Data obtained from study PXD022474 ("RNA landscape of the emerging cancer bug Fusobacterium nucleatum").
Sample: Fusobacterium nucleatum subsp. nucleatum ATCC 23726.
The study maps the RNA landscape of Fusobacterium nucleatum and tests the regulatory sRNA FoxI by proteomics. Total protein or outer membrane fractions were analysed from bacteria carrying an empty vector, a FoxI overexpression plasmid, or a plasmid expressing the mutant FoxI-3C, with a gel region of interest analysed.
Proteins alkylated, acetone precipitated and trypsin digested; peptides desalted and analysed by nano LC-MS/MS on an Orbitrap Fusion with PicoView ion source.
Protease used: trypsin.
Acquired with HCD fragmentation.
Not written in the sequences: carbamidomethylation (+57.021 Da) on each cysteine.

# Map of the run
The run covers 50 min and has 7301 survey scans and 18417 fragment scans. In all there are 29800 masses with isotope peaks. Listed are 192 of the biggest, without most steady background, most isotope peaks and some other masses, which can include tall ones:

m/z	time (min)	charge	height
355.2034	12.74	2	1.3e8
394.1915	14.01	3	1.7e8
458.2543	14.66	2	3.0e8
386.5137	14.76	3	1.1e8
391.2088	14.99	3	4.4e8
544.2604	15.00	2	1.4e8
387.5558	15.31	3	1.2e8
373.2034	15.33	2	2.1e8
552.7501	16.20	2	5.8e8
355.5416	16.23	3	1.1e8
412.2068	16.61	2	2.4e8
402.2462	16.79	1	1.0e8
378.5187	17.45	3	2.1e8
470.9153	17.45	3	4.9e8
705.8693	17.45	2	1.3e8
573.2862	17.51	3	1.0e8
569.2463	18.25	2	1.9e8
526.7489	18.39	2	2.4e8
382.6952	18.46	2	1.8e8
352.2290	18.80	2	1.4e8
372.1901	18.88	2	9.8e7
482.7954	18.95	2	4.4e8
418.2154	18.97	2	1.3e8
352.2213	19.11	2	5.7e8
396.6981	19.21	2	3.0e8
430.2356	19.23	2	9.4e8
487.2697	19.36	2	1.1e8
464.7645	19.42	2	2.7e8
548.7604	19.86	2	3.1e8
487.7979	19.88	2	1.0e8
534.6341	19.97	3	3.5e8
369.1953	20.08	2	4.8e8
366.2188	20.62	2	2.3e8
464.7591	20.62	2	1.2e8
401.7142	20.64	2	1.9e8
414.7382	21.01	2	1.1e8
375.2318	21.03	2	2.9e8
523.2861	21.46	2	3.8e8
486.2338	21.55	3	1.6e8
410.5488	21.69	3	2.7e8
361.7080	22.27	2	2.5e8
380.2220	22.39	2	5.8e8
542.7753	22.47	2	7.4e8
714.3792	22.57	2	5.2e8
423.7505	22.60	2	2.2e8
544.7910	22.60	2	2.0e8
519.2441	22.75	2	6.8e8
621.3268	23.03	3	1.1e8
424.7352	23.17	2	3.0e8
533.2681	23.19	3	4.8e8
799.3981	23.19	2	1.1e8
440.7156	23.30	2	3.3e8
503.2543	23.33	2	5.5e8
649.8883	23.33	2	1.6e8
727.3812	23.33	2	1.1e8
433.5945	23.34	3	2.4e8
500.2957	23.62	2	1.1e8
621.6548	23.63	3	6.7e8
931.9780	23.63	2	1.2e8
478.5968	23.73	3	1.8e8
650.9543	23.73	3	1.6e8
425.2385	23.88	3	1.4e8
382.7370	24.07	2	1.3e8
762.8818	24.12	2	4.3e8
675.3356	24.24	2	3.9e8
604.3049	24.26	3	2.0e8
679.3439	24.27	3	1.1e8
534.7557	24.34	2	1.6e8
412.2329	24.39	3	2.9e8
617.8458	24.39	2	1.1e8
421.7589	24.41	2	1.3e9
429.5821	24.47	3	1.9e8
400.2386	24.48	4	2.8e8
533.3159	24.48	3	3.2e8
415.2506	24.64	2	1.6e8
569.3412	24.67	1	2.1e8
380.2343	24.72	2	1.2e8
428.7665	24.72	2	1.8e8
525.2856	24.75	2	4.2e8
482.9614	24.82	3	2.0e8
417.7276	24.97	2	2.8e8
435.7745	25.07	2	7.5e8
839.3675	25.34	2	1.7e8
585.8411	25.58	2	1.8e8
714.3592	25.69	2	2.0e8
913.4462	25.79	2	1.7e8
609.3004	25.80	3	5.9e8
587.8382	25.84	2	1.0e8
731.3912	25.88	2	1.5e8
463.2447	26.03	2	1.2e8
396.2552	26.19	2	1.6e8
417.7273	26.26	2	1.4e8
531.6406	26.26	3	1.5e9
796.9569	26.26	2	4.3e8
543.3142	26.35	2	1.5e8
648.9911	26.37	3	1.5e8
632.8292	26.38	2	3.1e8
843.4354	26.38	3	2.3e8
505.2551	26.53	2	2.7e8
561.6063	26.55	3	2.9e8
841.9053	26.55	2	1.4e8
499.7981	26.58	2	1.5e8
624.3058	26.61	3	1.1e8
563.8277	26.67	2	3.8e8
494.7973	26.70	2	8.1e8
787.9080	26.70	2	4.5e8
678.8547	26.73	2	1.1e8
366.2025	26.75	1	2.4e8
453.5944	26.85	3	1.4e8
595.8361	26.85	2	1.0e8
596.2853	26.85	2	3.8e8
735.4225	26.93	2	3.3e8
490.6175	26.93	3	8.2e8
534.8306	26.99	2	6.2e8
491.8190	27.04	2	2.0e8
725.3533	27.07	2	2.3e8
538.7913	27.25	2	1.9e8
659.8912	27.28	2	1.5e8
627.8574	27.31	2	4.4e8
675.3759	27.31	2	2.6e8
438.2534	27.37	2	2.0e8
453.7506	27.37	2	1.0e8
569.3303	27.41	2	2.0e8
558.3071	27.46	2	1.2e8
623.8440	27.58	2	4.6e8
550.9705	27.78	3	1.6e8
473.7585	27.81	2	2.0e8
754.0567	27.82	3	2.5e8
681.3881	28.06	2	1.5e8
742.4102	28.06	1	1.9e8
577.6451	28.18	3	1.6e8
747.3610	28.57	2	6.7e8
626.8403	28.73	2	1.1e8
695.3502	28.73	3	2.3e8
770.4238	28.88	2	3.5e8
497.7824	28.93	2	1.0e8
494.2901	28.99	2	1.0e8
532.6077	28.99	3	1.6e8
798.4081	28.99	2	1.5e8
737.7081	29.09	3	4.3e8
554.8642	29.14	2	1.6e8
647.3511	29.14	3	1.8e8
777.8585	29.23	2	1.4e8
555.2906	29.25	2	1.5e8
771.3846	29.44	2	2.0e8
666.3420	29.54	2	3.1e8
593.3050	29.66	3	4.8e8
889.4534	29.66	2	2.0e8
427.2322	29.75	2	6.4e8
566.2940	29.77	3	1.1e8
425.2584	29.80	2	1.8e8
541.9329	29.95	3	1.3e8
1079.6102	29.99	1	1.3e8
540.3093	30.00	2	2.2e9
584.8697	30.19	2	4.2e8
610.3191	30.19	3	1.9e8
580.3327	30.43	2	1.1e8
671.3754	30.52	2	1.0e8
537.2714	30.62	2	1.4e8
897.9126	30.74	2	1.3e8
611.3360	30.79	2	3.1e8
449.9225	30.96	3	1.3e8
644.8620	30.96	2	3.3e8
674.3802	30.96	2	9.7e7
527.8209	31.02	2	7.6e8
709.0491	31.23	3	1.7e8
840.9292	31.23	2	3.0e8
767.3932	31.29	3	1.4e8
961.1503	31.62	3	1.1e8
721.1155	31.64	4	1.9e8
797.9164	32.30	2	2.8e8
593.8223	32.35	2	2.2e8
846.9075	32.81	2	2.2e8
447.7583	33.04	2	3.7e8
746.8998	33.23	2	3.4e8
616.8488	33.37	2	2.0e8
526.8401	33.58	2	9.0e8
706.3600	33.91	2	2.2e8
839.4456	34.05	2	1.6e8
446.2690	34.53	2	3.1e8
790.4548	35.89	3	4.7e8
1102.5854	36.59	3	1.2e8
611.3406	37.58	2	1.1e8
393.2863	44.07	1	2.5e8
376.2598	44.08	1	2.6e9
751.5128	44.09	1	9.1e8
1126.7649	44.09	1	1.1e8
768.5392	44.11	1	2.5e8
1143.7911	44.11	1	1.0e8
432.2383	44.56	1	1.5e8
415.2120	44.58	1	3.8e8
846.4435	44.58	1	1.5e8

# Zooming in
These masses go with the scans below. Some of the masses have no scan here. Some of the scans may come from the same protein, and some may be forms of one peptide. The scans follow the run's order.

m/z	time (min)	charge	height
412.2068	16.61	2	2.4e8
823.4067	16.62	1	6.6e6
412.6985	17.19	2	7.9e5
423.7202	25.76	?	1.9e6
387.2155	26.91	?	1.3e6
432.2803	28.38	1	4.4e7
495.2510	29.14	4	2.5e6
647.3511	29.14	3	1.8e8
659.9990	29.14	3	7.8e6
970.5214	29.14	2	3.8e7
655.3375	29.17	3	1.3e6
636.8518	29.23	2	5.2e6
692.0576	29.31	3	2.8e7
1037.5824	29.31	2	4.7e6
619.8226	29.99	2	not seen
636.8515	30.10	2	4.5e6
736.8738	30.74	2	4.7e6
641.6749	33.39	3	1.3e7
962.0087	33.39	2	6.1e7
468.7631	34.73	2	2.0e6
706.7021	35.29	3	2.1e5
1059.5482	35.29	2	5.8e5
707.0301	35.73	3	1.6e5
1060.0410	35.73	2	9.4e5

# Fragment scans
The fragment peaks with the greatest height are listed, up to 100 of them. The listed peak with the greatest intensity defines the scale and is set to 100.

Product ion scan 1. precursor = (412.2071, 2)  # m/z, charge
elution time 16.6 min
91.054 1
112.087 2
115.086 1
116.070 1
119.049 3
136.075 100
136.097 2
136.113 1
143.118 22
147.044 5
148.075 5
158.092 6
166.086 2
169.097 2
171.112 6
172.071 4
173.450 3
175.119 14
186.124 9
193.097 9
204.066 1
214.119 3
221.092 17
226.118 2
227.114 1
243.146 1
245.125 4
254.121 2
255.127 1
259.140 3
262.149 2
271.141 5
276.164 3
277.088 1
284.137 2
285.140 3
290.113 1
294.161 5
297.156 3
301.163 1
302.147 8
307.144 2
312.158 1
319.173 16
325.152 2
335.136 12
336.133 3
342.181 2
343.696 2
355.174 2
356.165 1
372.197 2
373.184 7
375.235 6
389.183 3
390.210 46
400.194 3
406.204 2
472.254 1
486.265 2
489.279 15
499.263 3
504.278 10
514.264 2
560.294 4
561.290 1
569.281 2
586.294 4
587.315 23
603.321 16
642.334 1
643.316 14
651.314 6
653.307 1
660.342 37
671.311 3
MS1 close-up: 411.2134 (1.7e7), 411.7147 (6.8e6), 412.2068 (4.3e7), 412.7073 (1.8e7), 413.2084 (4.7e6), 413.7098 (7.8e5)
Possible peptides:
  YGNVAGSR	0.99
Protein: UDP-N-acetylglucosamine 4,6-dehydratase (pseB, D5RFG3)
What each peak is: 136.075: Y immonium; 390.210: y4; 660.342: y7; 143.118: internal VA-CO; 221.092: b2; 603.321: y6; 319.173: y3; 489.279: y5; 643.316: y7-NH3; 175.119: y1; 335.136: b3; 193.097: a2; 186.124: internal NV-CO; 302.147: y3-NH3; 373.184: y4-NH3; 171.112: internal VA; 158.092: y1-NH3; 271.141: internal GNV; 245.125: y2-NH3; 586.294: y6-NH3; 172.071: internal GN; 214.119: internal NV; 262.149: y2; 112.087: R-NH3 immonium; 372.197: y4-H2O; 307.144: a3; 472.254: y5-NH3; 301.163: y3-H2O; 642.334: y7-H2O

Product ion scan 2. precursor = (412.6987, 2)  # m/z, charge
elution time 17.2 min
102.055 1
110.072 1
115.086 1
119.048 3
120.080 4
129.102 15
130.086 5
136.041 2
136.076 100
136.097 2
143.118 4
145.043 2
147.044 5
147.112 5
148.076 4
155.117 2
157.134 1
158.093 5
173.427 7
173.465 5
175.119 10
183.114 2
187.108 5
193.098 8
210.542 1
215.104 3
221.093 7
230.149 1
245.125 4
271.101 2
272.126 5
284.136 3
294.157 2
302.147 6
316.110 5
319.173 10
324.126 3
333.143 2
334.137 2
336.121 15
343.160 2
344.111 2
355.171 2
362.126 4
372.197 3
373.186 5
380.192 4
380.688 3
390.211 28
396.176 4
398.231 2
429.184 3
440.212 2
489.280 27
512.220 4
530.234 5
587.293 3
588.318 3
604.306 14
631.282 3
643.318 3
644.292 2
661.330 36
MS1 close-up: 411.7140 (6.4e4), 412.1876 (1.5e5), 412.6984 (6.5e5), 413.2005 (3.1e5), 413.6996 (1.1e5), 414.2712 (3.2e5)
Compared with scan 1, the neutral mass is about 0.98 Da heavier. The peaks in common include scan 1's b2, y1, y3, y4 and y5. Shifted by that mass: that scan's b3 to 336.121, y6 to 604.306, y7 to 661.330.
Possible peptides:
  YGN[Deamidated]VAGSR	0.99
Protein: UDP-N-acetylglucosamine 4,6-dehydratase (pseB, D5RFG3)
What each peak is: 136.076: Y immonium; 661.330: y7; 390.211: y4; 489.280: y5; 336.121: b3; 604.306: y6; 175.119: y1; 319.173: y3; 193.098: a2; 221.093: b2; 302.147: y3-NH3; 373.186: y4-NH3; 187.108: internal N[Deamidated]V-CO; 272.126: internal GN[Deamidated]V; 158.093: y1-NH3; 245.125: y2-NH3; 643.318: y7-H2O; 372.197: y4-H2O; 215.104: internal N[Deamidated]V; 343.160: internal GN[Deamidated]VA

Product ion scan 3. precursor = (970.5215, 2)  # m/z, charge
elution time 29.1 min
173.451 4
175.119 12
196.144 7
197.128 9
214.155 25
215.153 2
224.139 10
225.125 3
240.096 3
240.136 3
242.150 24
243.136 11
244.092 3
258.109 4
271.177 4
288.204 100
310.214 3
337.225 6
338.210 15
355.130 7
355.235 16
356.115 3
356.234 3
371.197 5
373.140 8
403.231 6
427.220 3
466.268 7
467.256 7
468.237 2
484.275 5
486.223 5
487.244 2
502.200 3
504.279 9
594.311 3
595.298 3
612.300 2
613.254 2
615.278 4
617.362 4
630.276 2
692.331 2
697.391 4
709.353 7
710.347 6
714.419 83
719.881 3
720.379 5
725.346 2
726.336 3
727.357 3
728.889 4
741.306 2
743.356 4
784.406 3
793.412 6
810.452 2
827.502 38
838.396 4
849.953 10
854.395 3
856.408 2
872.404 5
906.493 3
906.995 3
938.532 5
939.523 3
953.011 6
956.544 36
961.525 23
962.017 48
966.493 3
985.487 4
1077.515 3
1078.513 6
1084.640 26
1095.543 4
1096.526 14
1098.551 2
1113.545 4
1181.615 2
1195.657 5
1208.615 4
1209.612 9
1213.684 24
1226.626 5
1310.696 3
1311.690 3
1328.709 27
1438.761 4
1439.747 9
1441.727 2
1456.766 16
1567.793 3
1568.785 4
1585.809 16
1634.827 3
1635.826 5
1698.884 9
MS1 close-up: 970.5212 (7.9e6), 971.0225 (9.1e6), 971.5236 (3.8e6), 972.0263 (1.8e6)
Possible peptides:
  QLLEQDEKELPITDLR	0.99
Protein: UDP-N-acetylglucosamine 4,6-dehydratase (pseB, D5RFG3)
What each peak is: 288.204: y2; 714.419: y6; 962.017: parent-NH3++; 827.502: y7; 956.544: y8; 1328.709: y11; 1084.640: y9; 214.155: a2; 242.150: b2; 1213.684: y10; 961.525: parent-H2O++; 355.235: b3; 1456.766: y12; 1585.809: y13; 338.210: b3-NH3; 1096.526: b9-NH3; 175.119: y1; 243.136: internal LE; 849.953: y14++; 224.139: b2-H2O; 1439.747: y12-NH3; 1209.612: b10-NH3; 504.279: y4; 1698.884: y14; 467.256: b4-NH3; 466.268: b4-H2O; 709.353: b6-H2O; 403.231: y3; 337.225: b3-H2O; 793.412: y13++; 1226.626: b10; 720.379: y12-NH3++; 1635.826: b14-NH3; 484.275: b4; 938.532: y8-H2O; 486.223: internal LEQD; 1113.545: b9; 1568.785: y13-NH3; 697.391: y6-NH3; 617.362: y5; 1095.543: b9-H2O; 1208.615: b10-H2O; 258.109: internal EQ; 271.177: y2-NH3; 838.396: b7-H2O; 1438.761: y12-H2O; 728.889: y12++; 1567.793: y13-H2O; 1634.827: b14-H2O; 906.995: y15++ 13C; 240.096: internal EQ-H2O; 244.092: internal QD; 427.220: internal PITD; 225.125: b2-NH3; 966.493: b8-H2O; 939.523: y8-NH3; 727.357: b6; 784.406: y13-H2O++; 719.881: y12-H2O++; 906.493: y15++; 1311.690: y11-NH3; 1310.696: y11-H2O; 856.408: b7

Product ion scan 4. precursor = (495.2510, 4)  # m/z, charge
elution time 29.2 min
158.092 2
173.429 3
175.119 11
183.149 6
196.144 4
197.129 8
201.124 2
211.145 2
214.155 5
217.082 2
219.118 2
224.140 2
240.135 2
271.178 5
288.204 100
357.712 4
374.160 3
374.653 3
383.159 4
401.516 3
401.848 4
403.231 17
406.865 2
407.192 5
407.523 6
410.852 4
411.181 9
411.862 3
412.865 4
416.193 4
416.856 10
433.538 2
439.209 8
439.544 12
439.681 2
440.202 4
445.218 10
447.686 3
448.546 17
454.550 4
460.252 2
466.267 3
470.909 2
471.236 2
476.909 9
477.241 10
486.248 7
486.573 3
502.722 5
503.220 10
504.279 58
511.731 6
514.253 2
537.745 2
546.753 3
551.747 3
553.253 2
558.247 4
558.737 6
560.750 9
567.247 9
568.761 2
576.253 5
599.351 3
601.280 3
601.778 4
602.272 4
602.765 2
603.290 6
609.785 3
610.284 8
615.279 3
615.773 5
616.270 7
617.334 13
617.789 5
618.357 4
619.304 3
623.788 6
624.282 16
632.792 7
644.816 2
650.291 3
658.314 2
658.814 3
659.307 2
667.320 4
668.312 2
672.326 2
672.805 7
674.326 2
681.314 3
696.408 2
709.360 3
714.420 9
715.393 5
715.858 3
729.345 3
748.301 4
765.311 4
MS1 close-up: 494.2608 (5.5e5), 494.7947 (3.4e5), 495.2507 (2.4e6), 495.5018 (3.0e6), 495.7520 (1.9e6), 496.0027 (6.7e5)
Relative to scan 3, the neutral mass is about 37.95 Da heavier. The peaks in common include that scan's y1, y2, y3, y4 and y6. Shifted by that mass: scan 3's b6 to 765.311.
Possible peptides:
  QLLEQDEKELPITDLR with a calcium ion in place of two protons (+37.947 Da); the site is not settled	0.90
Protein: UDP-N-acetylglucosamine 4,6-dehydratase (pseB, D5RFG3)
What each peak is: 288.204: y2; 504.279: y4; 403.231: y3; 624.282: b10-NH3++; 175.119: y1; 503.220: b8-NH3++; 714.420: y6; 567.247: b9-H2O++; 632.792: b10++; 672.805: b11-NH3++; 511.731: b8++; 183.149: internal LP-CO; 623.788: b10-H2O++; 502.722: b8-H2O++; 271.178: y2-NH3; 214.155: a2; 576.253: b9++; 765.311: b6; 357.712: y6++; 729.345: b12-NH3++; 599.351: y5-H2O; 650.291: b5; 681.314: b11++; 224.140: b2-H2O; 696.408: y6-H2O; 158.092: y1-NH3; 217.082: internal TD; 211.145: internal LP

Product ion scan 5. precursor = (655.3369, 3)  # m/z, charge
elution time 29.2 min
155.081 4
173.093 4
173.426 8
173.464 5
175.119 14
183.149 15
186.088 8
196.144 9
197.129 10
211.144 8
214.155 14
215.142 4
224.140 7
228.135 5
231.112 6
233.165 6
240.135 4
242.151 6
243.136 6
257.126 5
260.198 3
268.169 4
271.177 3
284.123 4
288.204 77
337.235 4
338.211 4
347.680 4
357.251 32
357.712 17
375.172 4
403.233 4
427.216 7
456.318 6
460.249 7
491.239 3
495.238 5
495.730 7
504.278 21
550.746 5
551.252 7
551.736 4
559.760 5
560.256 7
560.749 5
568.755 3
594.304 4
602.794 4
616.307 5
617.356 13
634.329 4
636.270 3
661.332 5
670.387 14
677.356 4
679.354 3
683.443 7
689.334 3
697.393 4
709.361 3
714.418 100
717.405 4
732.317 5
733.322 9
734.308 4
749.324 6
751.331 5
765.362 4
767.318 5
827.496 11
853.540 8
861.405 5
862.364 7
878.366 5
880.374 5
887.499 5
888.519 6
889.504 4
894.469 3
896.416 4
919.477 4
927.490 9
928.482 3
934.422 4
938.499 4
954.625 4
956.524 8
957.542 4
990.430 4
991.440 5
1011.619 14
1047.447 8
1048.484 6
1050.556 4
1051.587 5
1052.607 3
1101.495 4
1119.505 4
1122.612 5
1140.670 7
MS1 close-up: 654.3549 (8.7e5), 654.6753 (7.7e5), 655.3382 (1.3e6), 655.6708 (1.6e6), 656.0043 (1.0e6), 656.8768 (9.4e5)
Against scan 3, the neutral mass is about 23.96 Da heavier. Recurring here: scan 3's y1, y2, y3, y4, y5, y6, y7 and y8. Shifted by that mass: that scan's b6 to 751.331, b7 to 880.374.
Possible peptides:
  QLLEQDEKELPITDLR and an aluminium ion in place of three protons (+23.958 Da), position not fixed by the fragments	0.90
Protein: UDP-N-acetylglucosamine 4,6-dehydratase (pseB, D5RFG3)
What each peak is: 714.418: y6; 288.204: y2; 504.278: y4; 357.712: y6++; 183.149: internal LP-CO; 214.155: a2; 175.119: y1; 617.356: y5; 827.496: y7; 197.129: internal IT-H2O; 733.322: b6-H2O; 211.144: internal LP; 956.524: y8; 224.140: b2-H2O; 560.256: b9-H2O++; 495.730: b8-H2O++; 862.364: b7-H2O; 243.136: internal EL; 242.151: b2; 880.374: b7; 560.749: b9-NH3++; 751.331: b6; 991.440: b8-NH3; 734.308: b6-NH3; 338.211: b3-NH3; 403.233: y3; 990.430: b8-H2O; 697.393: y6-NH3; 1119.505: b9-H2O; 215.142: internal IT; 271.177: y2-NH3

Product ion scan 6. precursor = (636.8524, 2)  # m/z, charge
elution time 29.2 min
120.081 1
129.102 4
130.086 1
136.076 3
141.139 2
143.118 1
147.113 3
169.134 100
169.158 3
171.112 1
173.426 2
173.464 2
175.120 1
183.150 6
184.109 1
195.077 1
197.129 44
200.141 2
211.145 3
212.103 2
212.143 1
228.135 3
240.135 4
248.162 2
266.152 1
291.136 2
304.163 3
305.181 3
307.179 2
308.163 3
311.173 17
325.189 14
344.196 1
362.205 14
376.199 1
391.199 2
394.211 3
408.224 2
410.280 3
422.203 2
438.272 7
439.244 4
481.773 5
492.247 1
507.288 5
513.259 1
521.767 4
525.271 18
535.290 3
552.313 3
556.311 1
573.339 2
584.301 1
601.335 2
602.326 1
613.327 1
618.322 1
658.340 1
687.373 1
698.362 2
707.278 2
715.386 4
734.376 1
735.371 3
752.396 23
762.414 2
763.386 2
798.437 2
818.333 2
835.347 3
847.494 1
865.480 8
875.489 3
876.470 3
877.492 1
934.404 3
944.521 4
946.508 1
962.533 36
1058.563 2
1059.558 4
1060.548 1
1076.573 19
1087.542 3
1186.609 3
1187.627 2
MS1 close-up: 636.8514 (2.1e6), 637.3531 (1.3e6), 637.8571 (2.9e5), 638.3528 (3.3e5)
Possible peptides:
  [Delta:H(2)C(2)]-AVNPINLYGGTK	0.55
Protein: UDP-N-acetylglucosamine 4,6-dehydratase (pseB, D5RFG3), if the peptide is right
What each peak is: 169.134: a2; 197.129: b2; 962.533: y9; 752.396: y7; 1076.573: y10; 525.271: y5; 311.173: b3; 362.205: y4; 325.189: internal NPI; 865.480: y8; 438.272: internal PINL; 183.150: internal PI-CO; 481.773: y9++; 1059.558: y10-NH3; 129.102: y1-H2O; 944.521: y9-H2O; 735.371: y7-NH3; 136.076: Y immonium; 147.113: y1; 228.135: internal IN; 305.181: y3; 211.145: internal PI; 601.335: internal PINLY; 408.224: b4; 1058.563: y10-H2O; 248.162: y2; 391.199: b4-NH3; 212.103: internal NP; 200.141: internal IN-CO; 130.086: y1-NH3; 184.109: internal NP-CO; 344.196: y4-H2O; 618.322: b6-NH3

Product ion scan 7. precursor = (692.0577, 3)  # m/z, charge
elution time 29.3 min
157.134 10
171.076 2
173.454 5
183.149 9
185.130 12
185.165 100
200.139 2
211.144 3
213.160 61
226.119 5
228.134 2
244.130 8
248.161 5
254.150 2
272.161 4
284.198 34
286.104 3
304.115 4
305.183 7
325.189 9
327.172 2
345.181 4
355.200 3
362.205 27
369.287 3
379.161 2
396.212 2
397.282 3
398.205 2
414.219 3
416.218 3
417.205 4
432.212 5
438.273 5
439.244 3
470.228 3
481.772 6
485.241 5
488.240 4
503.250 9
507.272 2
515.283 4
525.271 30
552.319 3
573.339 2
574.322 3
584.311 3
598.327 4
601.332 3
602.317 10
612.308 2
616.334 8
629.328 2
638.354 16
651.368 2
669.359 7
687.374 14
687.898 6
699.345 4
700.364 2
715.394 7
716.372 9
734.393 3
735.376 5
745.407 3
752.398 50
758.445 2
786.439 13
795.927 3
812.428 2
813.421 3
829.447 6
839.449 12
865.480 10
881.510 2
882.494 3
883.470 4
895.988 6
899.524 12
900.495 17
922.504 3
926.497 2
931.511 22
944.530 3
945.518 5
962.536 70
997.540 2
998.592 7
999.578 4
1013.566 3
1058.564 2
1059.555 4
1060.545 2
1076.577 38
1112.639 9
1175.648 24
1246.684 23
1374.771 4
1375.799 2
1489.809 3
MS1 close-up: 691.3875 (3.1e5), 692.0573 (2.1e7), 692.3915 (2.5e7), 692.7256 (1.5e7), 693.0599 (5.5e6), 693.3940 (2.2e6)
Possible peptides:
  VIALSTDKAVNPINLYGGTK	0.99
Protein: UDP-N-acetylglucosamine 4,6-dehydratase (pseB, D5RFG3)
What each peak is: 185.165: a2; 962.536: y9; 213.160: b2; 752.398: y7; 1076.577: y10; 284.198: b3; 525.271: y5; 362.205: y4; 1175.648: y11; 1246.684: y12; 931.511: y18++; 638.354: y6; 185.130: internal IA; 839.449: y16++; 899.524: b9; 865.480: y8; 157.134: internal IA-CO; 1112.639: b11; 325.189: internal NPI; 183.149: internal PI-CO; 244.130: internal DK; 305.183: y3; 998.592: b10; 481.772: y9++; 895.988: y17++; 687.898: y13++; 735.376: y7-NH3; 432.212: internal STDK; 248.161: y2; 438.273: internal PINL; 1374.771: y13; 1059.555: y10-NH3; 304.115: internal STD; 272.161: internal ALS; 345.181: y4-NH3; 922.504: y18-H2O++; 944.530: y9-H2O; 416.218: internal TDKA; 286.104: internal STD-H2O; 745.407: y14++; 369.287: a4; 795.927: y15++; 882.494: b9-NH3; 734.393: y7-H2O; 211.144: internal PI; 1489.809: y14; 397.282: b4; 228.134: internal IN; 200.139: internal KA; 881.510: b9-H2O; 1058.564: y10-H2O; 254.150: internal ALS-H2O; 379.161: internal YGGT

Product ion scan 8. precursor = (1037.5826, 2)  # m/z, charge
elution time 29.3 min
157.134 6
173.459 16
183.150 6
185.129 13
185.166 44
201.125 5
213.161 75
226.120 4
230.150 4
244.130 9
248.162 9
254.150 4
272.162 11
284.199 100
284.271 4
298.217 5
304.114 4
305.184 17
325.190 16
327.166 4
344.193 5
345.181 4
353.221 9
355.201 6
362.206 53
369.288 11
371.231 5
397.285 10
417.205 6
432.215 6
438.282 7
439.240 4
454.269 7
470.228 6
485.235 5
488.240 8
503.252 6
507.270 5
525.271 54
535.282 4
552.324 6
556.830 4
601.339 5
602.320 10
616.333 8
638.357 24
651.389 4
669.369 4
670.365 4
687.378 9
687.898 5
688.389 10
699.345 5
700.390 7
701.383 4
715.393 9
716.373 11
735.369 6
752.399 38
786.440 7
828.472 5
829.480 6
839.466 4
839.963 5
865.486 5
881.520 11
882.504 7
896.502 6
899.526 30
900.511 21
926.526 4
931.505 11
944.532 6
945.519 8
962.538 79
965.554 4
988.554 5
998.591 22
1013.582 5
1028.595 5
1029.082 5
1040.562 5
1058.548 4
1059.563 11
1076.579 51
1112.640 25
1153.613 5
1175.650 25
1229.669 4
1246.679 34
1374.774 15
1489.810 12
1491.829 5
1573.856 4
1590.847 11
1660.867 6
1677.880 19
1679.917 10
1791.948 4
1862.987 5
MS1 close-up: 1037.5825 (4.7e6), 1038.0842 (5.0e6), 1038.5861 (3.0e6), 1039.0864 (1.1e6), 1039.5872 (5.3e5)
The same neutral mass as scan 7, at another charge and at about the same time. Shared peaks include scan 7's y9, y10, y11, y12, y13, y13++, y14 and y18++.
Possible peptides:
  VIALSTDKAVNPINLYGGTK	0.99
Protein: UDP-N-acetylglucosamine 4,6-dehydratase (pseB, D5RFG3)
What each peak is: 284.199: b3; 962.538: y9; 213.161: b2; 525.271: y5; 362.206: y4; 1076.579: y10; 185.166: a2; 752.399: y7; 1246.679: y12; 899.526: b9; 1112.640: b11; 1175.650: y11; 638.357: y6; 998.591: b10; 1677.880: y16; 305.184: y3; 325.190: internal NPI; 1374.774: y13; 185.129: internal IA; 1489.810: y14; 369.288: a4; 1059.563: y10-NH3; 1590.847: y15; 931.505: y18++; 881.520: b9-H2O; 272.162: internal ALS; 397.285: b4; 244.130: internal DK; 248.162: y2; 945.519: y9-NH3; 882.504: b9-NH3; 700.390: b7; 1660.867: y16-NH3; 735.369: y7-NH3; 157.134: internal IA-CO; 432.215: internal STDK; 944.532: y9-H2O; 865.486: y8; 601.339: internal PINLY; 201.125: internal LS; 1028.595: parent-H2O++; 344.193: y4-H2O; 687.898: y13++; 298.217: internal IAL; 1029.082: parent-NH3++; 1229.669: y12-NH3; 304.114: internal STD; 345.181: y4-NH3; 556.830: b11++; 230.150: y2-H2O; 254.150: internal ALS-H2O

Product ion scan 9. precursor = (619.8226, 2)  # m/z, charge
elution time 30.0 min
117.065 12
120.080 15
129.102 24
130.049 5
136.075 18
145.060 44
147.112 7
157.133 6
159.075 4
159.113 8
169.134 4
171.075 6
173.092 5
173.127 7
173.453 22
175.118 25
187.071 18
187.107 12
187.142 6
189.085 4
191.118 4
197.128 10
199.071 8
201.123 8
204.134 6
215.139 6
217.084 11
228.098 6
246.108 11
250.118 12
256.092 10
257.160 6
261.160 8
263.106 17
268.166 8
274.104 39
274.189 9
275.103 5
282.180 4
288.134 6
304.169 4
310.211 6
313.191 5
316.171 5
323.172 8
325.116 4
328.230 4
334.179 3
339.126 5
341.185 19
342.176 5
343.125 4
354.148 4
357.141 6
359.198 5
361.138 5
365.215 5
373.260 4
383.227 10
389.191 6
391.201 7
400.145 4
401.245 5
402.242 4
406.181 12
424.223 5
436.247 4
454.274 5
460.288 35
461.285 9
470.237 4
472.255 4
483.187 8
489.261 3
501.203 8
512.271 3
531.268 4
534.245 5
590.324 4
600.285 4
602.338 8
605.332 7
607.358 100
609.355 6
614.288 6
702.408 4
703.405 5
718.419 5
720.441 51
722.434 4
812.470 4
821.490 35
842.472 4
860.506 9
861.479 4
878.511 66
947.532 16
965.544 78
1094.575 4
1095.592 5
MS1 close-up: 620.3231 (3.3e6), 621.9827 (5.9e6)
Possible peptides:
  SGESGTIFSVVR	0.99
Protein: UDP-N-acetylglucosamine 4,6-dehydratase (pseB, D5RFG3)
What each peak is: 607.358: y5; 965.544: y9; 878.511: y8; 720.441: y6; 145.060: b2; 274.104: b3; 460.288: y4; 821.490: y7; 175.118: y1; 187.071: internal GE; 947.532: y9-H2O; 120.080: F immonium; 117.065: a2; 187.107: internal SV; 246.108: a3; 217.084: internal ES; 197.128: internal TI-H2O; 256.092: b3-H2O; 274.189: y2; 860.506: y8-H2O; 199.071: internal ES-H2O; 261.160: internal IF; 159.113: internal SV-CO; 257.160: y2-NH3; 215.139: internal TI; 361.138: b4; 373.260: y3; 159.075: internal GT; 400.145: b5-H2O; 1094.575: y10; 590.324: y5-NH3; 402.242: y7-H2O++; 861.479: y8-NH3; 343.125: b4-H2O; 334.179: internal FSV

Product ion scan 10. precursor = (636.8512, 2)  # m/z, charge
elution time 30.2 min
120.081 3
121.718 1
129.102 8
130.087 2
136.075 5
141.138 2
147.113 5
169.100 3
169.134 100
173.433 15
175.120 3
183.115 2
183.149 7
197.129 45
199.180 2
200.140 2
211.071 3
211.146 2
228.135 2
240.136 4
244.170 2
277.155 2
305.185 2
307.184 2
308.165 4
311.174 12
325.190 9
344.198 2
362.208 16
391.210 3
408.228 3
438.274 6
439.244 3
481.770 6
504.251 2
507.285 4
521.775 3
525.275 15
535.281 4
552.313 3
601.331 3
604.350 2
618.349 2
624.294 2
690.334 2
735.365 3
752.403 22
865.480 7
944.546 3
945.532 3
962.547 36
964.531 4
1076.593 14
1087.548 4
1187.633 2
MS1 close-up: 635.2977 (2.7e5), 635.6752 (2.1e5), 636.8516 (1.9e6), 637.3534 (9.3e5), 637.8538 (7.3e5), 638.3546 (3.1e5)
Against scan 8, the neutral mass is about 801.46 Da lighter. Shared peaks include that scan's y3, y4, y5, y7, y8, y9 and y10. Shifted by that mass: scan 8's b10 to 197.129 (b2 here), b11 to 311.174 (b3 here).
Possible peptides:
  [Delta:H(2)C(2)]-AVNPINLYGGTK	0.80
Protein: UDP-N-acetylglucosamine 4,6-dehydratase (pseB, D5RFG3), if the peptide is right
What each peak is: 169.134: a2; 197.129: b2; 962.547: y9; 752.403: y7; 362.208: y4; 525.275: y5; 1076.593: y10; 311.174: b3; 325.190: internal NPI; 129.102: y1-H2O; 865.480: y8; 183.149: internal PI-CO; 438.274: internal PINL; 481.770: y9++; 136.075: Y immonium; 147.113: y1; 408.228: b4; 945.532: y9-NH3; 735.365: y7-NH3; 944.546: y9-H2O; 228.135: internal IN; 211.146: internal PI; 305.185: y3; 200.140: internal IN-CO; 344.198: y4-H2O; 130.087: y1-NH3

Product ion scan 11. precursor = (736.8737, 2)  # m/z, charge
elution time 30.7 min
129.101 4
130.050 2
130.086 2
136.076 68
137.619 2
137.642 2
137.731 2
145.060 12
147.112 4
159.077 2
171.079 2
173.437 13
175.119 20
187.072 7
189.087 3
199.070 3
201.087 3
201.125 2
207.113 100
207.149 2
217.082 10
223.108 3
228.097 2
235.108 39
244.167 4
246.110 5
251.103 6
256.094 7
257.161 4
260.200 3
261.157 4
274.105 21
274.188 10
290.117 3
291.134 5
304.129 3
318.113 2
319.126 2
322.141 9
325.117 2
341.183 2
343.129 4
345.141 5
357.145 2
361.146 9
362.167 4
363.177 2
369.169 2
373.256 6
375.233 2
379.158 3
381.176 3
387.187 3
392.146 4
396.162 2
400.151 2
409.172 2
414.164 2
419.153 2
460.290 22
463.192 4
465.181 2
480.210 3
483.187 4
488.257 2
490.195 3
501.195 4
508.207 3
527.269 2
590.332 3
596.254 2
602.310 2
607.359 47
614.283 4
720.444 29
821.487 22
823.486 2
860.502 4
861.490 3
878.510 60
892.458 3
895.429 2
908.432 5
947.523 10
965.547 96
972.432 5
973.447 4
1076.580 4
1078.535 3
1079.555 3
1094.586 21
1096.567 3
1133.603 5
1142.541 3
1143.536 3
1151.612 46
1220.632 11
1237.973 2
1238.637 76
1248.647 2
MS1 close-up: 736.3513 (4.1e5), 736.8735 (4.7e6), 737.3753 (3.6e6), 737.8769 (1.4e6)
Relative to scan 9, the neutral mass is about 234.10 Da heavier. The peaks in common include that scan's y3, y4, y5, y6, y7, y8, y9 and y10. Moved by the same mass: scan 9's b2 to 379.158 (b4 here), b3 to 508.207 (b5 here).
Possible peptides:
  AYSGESGTIFSVVR	0.99
Protein: UDP-N-acetylglucosamine 4,6-dehydratase (pseB, D5RFG3)
What each peak is: 207.113: a2; 965.547: y9; 1238.637: y12; 136.076: Y immonium; 878.510: y8; 607.359: y5; 1151.612: y11; 235.108: b2; 720.444: y6; 821.487: y7; 460.290: y4; 274.105: internal SGE; 1094.586: y10; 175.119: y1; 145.060: internal SG; 1220.632: y12-H2O; 217.082: internal ES; 947.523: y9-H2O; 274.188: y2; 361.146: b4-H2O; 322.141: b3; 256.094: internal SGE-H2O; 187.072: internal GE; 373.256: y3; 251.103: internal YS; 1133.603: y11-H2O; 246.110: internal SGT; 860.502: y8-H2O; 1076.580: y10-H2O; 257.161: y2-NH3; 223.108: internal YS-CO; 590.332: y5-NH3; 480.210: a5; 861.490: y8-NH3; 490.195: b5-H2O; 304.129: b3-H2O; 189.087: internal ES-CO; 379.158: b4; 508.207: b5; 199.070: internal ES-H2O; 228.097: internal SGT-H2O; 159.077: internal GT

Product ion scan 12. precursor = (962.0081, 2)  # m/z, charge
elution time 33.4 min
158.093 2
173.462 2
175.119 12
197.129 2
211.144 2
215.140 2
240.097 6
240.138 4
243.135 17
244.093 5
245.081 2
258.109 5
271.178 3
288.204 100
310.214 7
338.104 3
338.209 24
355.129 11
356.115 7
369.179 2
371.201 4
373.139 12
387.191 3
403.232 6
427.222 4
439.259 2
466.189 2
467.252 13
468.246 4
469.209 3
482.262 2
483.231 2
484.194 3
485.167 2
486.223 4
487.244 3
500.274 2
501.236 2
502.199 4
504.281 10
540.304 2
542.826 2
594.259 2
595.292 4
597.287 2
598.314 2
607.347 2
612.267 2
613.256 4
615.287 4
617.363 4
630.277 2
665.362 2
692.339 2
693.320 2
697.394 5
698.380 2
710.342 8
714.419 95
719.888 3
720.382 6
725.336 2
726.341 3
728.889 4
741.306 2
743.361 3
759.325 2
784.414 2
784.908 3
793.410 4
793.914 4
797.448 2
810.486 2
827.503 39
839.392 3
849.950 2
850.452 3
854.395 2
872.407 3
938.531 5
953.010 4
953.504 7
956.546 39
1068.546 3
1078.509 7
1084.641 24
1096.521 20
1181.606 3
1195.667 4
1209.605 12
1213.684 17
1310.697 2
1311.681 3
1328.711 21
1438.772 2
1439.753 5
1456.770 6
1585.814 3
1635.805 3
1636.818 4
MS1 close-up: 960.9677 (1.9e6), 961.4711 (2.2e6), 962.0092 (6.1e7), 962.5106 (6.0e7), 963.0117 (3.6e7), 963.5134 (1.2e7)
Relative to scan 3, the neutral mass is about 17.03 Da lighter. Shared peaks include scan 3's y9, y10, y11, y12, y12++, y13, y13++ and y14++. Moved by the same mass: that scan's b3 to 338.209, b4 to 467.252, b6 to 710.342, b9 to 1096.521, b10 to 1209.605.
Possible peptides:
  [Gln->pyro-Glu]-QLLEQDEKELPITDLR	0.99
Protein: UDP-N-acetylglucosamine 4,6-dehydratase (pseB, D5RFG3)
What each peak is: 288.204: y2; 714.419: y6; 956.546: y8; 827.503: y7; 338.209: b3; 1084.641: y9; 1328.711: y11; 1096.521: b9; 1213.684: y10; 243.135: internal LE; 467.252: b4; 175.119: y1; 373.139: internal EQD; 1209.605: b10; 355.129: internal EQD-H2O; 504.281: y4; 710.342: b6; 1078.509: b9-H2O; 953.504: parent-NH3++; 310.214: a3; 240.097: internal EQ-H2O; 1456.770: y12; 720.382: y12-NH3++; 403.232: y3; 1439.753: y12-NH3; 938.531: y8-H2O; 258.109: internal EQ; 697.394: y6-NH3; 244.093: internal QD; 793.914: y13++ 13C; 427.222: internal PITD; 486.223: internal LEQD; 1195.667: y10-H2O; 617.363: y5; 793.410: y13++; 1636.818: b14 13C; 728.889: y12++; 953.010: parent-H2O++; 271.178: y2-NH3; 1635.805: b14; 719.888: y12-H2O++; 1311.681: y11-NH3; 1585.814: y13; 1181.606: a10; 850.452: y14++ 13C; 387.191: internal EKE; 215.140: internal IT; 501.236: internal QDEK; 542.826: y9++; 369.179: internal EKE-H2O; 540.304: internal PITDL; 1310.697: y11-H2O; 849.950: y14++; 500.274: internal EKEL; 197.129: a2; 607.347: y10++; 439.259: a4; 1438.772: y12-H2O; 211.144: internal LP; 158.093: y1-NH3

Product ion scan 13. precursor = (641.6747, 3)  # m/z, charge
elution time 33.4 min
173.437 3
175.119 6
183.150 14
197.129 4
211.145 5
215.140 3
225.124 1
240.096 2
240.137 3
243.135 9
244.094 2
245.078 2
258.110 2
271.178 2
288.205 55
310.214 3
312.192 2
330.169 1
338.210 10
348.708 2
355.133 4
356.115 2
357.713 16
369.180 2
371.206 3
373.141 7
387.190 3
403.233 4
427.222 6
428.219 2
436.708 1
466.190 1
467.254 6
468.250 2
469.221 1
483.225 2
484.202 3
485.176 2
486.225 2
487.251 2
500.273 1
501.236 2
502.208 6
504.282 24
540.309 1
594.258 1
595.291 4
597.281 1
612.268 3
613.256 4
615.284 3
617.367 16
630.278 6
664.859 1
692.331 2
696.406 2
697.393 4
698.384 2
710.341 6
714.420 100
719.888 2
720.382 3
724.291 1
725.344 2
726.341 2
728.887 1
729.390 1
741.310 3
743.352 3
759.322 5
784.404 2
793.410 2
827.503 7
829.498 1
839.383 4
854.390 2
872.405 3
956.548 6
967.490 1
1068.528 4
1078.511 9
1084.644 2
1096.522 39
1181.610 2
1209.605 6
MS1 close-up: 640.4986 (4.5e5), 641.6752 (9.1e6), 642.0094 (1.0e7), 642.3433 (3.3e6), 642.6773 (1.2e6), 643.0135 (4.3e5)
Same neutral mass as scan 12, at another charge and at about the same time. Shared peaks include that scan's y4, y5, y6, y7, y8, y9, y12++ and y13++.
Possible peptides:
  [Gln->pyro-Glu]-QLLEQDEKELPITDLR	0.99
Protein: UDP-N-acetylglucosamine 4,6-dehydratase (pseB, D5RFG3)
What each peak is: 714.420: y6; 288.205: y2; 1096.522: b9; 504.282: y4; 357.713: y6++; 617.367: y5; 183.150: internal LP-CO; 338.210: b3; 1078.511: b9-H2O; 243.135: internal LE; 827.503: y7; 1209.605: b10; 427.222: internal PITD; 467.254: b4; 710.341: b6; 175.119: y1; 956.548: y8; 211.145: internal LP; 197.129: a2; 697.393: y6-NH3; 839.383: b7; 1068.528: a9; 403.233: y3; 310.214: a3; 720.382: y12-NH3++; 215.140: internal IT; 387.190: internal EKE; 793.410: y13++; 501.236: internal QDEK; 271.178: y2-NH3; 719.888: y12-H2O++; 486.225: internal LEQD; 487.251: y4-NH3; 258.110: internal EQ; 312.192: internal PIT; 696.406: y6-H2O; 692.331: b6-H2O; 244.094: internal QD; 784.404: y13-H2O++; 369.180: internal EKE-H2O; 245.078: internal DE; 1084.644: y9; 1181.610: a10; 348.708: y6-H2O++; 225.124: b2; 729.390: y12++ 13C; 967.490: b8; 500.273: internal EKEL; 728.887: y12++; 330.169: internal ITD; 540.309: internal PITDL; 664.859: y11++

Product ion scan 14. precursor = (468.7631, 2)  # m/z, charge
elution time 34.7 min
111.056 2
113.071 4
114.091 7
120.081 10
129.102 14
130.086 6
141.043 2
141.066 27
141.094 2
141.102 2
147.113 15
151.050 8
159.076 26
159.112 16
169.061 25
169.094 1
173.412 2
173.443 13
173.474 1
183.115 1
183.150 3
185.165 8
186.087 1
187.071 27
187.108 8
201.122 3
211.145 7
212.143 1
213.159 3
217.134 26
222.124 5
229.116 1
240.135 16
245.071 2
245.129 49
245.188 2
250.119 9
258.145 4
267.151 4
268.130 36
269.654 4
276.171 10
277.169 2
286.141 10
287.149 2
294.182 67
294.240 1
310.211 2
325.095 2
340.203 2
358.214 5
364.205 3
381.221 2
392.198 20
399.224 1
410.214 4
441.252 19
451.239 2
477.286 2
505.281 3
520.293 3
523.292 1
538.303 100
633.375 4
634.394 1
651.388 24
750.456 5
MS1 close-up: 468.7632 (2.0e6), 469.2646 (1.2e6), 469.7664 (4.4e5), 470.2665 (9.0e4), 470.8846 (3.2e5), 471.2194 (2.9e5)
Possible peptides:
  [Acetyl]-GSVIPFFK	0.85
Protein: UDP-N-acetylglucosamine 4,6-dehydratase (pseB, D5RFG3)
What each peak is: 538.303: y4; 294.182: y2; 245.129: internal PF; 268.130: b3-H2O; 187.071: b2; 159.076: a2; 217.134: internal PF-CO; 169.061: b2-H2O; 651.388: y5; 392.198: internal PFF; 441.252: y3; 159.112: internal SV-CO; 147.113: y1; 129.102: y1-H2O; 120.081: F immonium; 276.171: y2-H2O; 286.141: b3; 187.108: internal SV; 185.165: internal VI-CO; 211.145: internal IP; 130.086: y1-NH3; 750.456: y6; 358.214: internal IPF; 258.145: a3; 269.654: y4++; 183.150: internal IP-CO; 505.281: internal IPFF; 520.293: y4-H2O; 213.159: internal VI; 310.211: internal VIP; 399.224: b4

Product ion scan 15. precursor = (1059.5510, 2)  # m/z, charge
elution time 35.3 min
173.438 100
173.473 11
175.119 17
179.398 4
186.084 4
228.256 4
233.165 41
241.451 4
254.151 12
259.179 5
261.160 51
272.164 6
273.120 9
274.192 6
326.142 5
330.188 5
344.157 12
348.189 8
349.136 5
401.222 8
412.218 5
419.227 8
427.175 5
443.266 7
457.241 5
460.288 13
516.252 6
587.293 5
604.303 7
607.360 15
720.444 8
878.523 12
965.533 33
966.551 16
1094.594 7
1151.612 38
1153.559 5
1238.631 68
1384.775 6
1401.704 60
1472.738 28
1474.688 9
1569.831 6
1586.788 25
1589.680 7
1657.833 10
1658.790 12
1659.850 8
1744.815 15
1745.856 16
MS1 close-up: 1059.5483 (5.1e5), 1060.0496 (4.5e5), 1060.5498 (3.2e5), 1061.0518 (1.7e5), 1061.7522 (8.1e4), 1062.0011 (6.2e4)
Compared with scan 11, the neutral mass is about 645.35 Da heavier. Shared peaks include that scan's y4, y5, y6, y8, y9, y10, y11 and y12. Shifted by that mass: that scan's b5 to 1153.559 (b11 here).
Possible peptides:
  LFISANAYSGESGTIFSVVR	0.99
Protein: UDP-N-acetylglucosamine 4,6-dehydratase (pseB, D5RFG3)
What each peak is: 1238.631: y12; 1401.704: y13; 261.160: b2; 233.165: a2; 1151.612: y11; 965.533: y9; 1472.738: y14; 1586.788: y15; 175.119: y1; 1745.856: b17; 607.360: y5; 460.288: y4; 878.523: y8; 344.157: internal SANA; 1658.790: b16; 254.151: internal ISA-H2O; 1657.833: y16; 273.120: internal SAN; 720.444: y6; 1094.594: y10; 443.266: b4-H2O; 274.192: y2; 272.164: internal ISA; 1153.559: b11

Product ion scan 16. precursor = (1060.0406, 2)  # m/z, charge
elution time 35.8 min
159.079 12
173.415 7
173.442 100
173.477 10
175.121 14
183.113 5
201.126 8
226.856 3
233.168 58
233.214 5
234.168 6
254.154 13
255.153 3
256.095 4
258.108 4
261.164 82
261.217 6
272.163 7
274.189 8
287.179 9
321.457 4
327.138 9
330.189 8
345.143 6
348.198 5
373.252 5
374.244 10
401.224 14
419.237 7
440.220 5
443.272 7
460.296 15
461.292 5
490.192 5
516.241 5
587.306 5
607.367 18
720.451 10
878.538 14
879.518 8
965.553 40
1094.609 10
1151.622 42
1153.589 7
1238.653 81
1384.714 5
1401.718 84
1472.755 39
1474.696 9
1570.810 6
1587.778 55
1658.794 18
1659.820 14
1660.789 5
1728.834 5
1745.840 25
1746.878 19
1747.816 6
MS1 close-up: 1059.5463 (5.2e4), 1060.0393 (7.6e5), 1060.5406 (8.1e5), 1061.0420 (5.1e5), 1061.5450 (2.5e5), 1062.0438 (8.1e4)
Compared with scan 15, the neutral mass is about 0.98 Da heavier. Shared peaks include that scan's y5, y6, y9, y10, y11, y12, y13 and y14. Moved by the same mass: scan 15's y15 to 1587.778, y16 to 1658.794.
Possible peptides:
  LFISAN[Deamidated]AYSGESGTIFSVVR	0.99
Protein: UDP-N-acetylglucosamine 4,6-dehydratase (pseB, D5RFG3)
What each peak is: 1401.718: y13; 261.164: b2; 1238.653: y12; 233.168: a2; 1587.778: y15; 1151.622: y11; 965.553: y9; 1472.755: y14; 1745.840: y17; 607.367: y5; 1658.794: y16; 460.296: y4; 1659.820: b16; 175.121: y1; 254.154: internal ISA-H2O; 159.079: internal SA; 1094.609: y10; 720.451: y6; 374.244: b3; 201.126: internal IS; 274.189: y2; 419.237: internal FISA; 272.163: internal ISA; 443.272: b4-H2O; 345.143: internal SAN[Deamidated]A; 1728.834: b17-H2O; 373.252: y3; 1384.714: y13-NH3; 348.198: internal FIS; 183.113: internal IS-H2O

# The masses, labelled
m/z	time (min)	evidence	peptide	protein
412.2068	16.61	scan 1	YGNVAGSR	pseB
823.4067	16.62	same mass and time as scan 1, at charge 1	YGNVAGSR	pseB
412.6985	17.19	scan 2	YGN[Deamidated]VAGSR	pseB
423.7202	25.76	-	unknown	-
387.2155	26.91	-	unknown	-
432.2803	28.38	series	probably an ethoxylated polymer, in a series with steps of C2H4O	-
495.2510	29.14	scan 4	QLLEQDEKELPITDLR with a calcium ion in place of two protons (+37.947 Da) (unlocalised)	pseB
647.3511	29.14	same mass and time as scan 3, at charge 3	QLLEQDEKELPITDLR	pseB
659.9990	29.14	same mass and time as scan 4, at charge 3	QLLEQDEKELPITDLR, carrying a calcium ion in place of two protons (+37.947 Da) at an undetermined site	pseB
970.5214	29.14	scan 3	QLLEQDEKELPITDLR	pseB
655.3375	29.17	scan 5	QLLEQDEKELPITDLR, carrying an aluminium ion in place of three protons (+23.958 Da) at an undetermined site	pseB
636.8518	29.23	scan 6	[Delta:H(2)C(2)]-AVNPINLYGGTK (uncertain)	pseB, if the peptide is right
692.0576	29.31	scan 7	VIALSTDKAVNPINLYGGTK	pseB
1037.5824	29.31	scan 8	VIALSTDKAVNPINLYGGTK	pseB
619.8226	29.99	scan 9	SGESGTIFSVVR	pseB
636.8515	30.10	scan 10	[Delta:H(2)C(2)]-AVNPINLYGGTK (uncertain)	pseB, if the peptide is right
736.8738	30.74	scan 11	AYSGESGTIFSVVR	pseB
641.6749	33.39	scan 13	[Gln->pyro-Glu]-QLLEQDEKELPITDLR	pseB
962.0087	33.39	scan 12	[Gln->pyro-Glu]-QLLEQDEKELPITDLR	pseB
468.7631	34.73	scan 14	[Acetyl]-GSVIPFFK	pseB
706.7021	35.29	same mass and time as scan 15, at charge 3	LFISANAYSGESGTIFSVVR	pseB
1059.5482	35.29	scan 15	LFISANAYSGESGTIFSVVR	pseB
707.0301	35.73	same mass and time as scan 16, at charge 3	LFISAN[Deamidated]AYSGESGTIFSVVR	pseB
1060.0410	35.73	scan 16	LFISAN[Deamidated]AYSGESGTIFSVVR	pseB

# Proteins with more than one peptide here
- Scans 1, 2, 3, 4, 5, 7, 8, 9, 11, 12, 13, 14, 15 and 16: 7 peptides of UDP-N-acetylglucosamine 4,6-dehydratase (pseB, D5RFG3). These scans cover residues 127-146 and 152-203 of its 336 residues. Scans 6 and 10 may belong here too.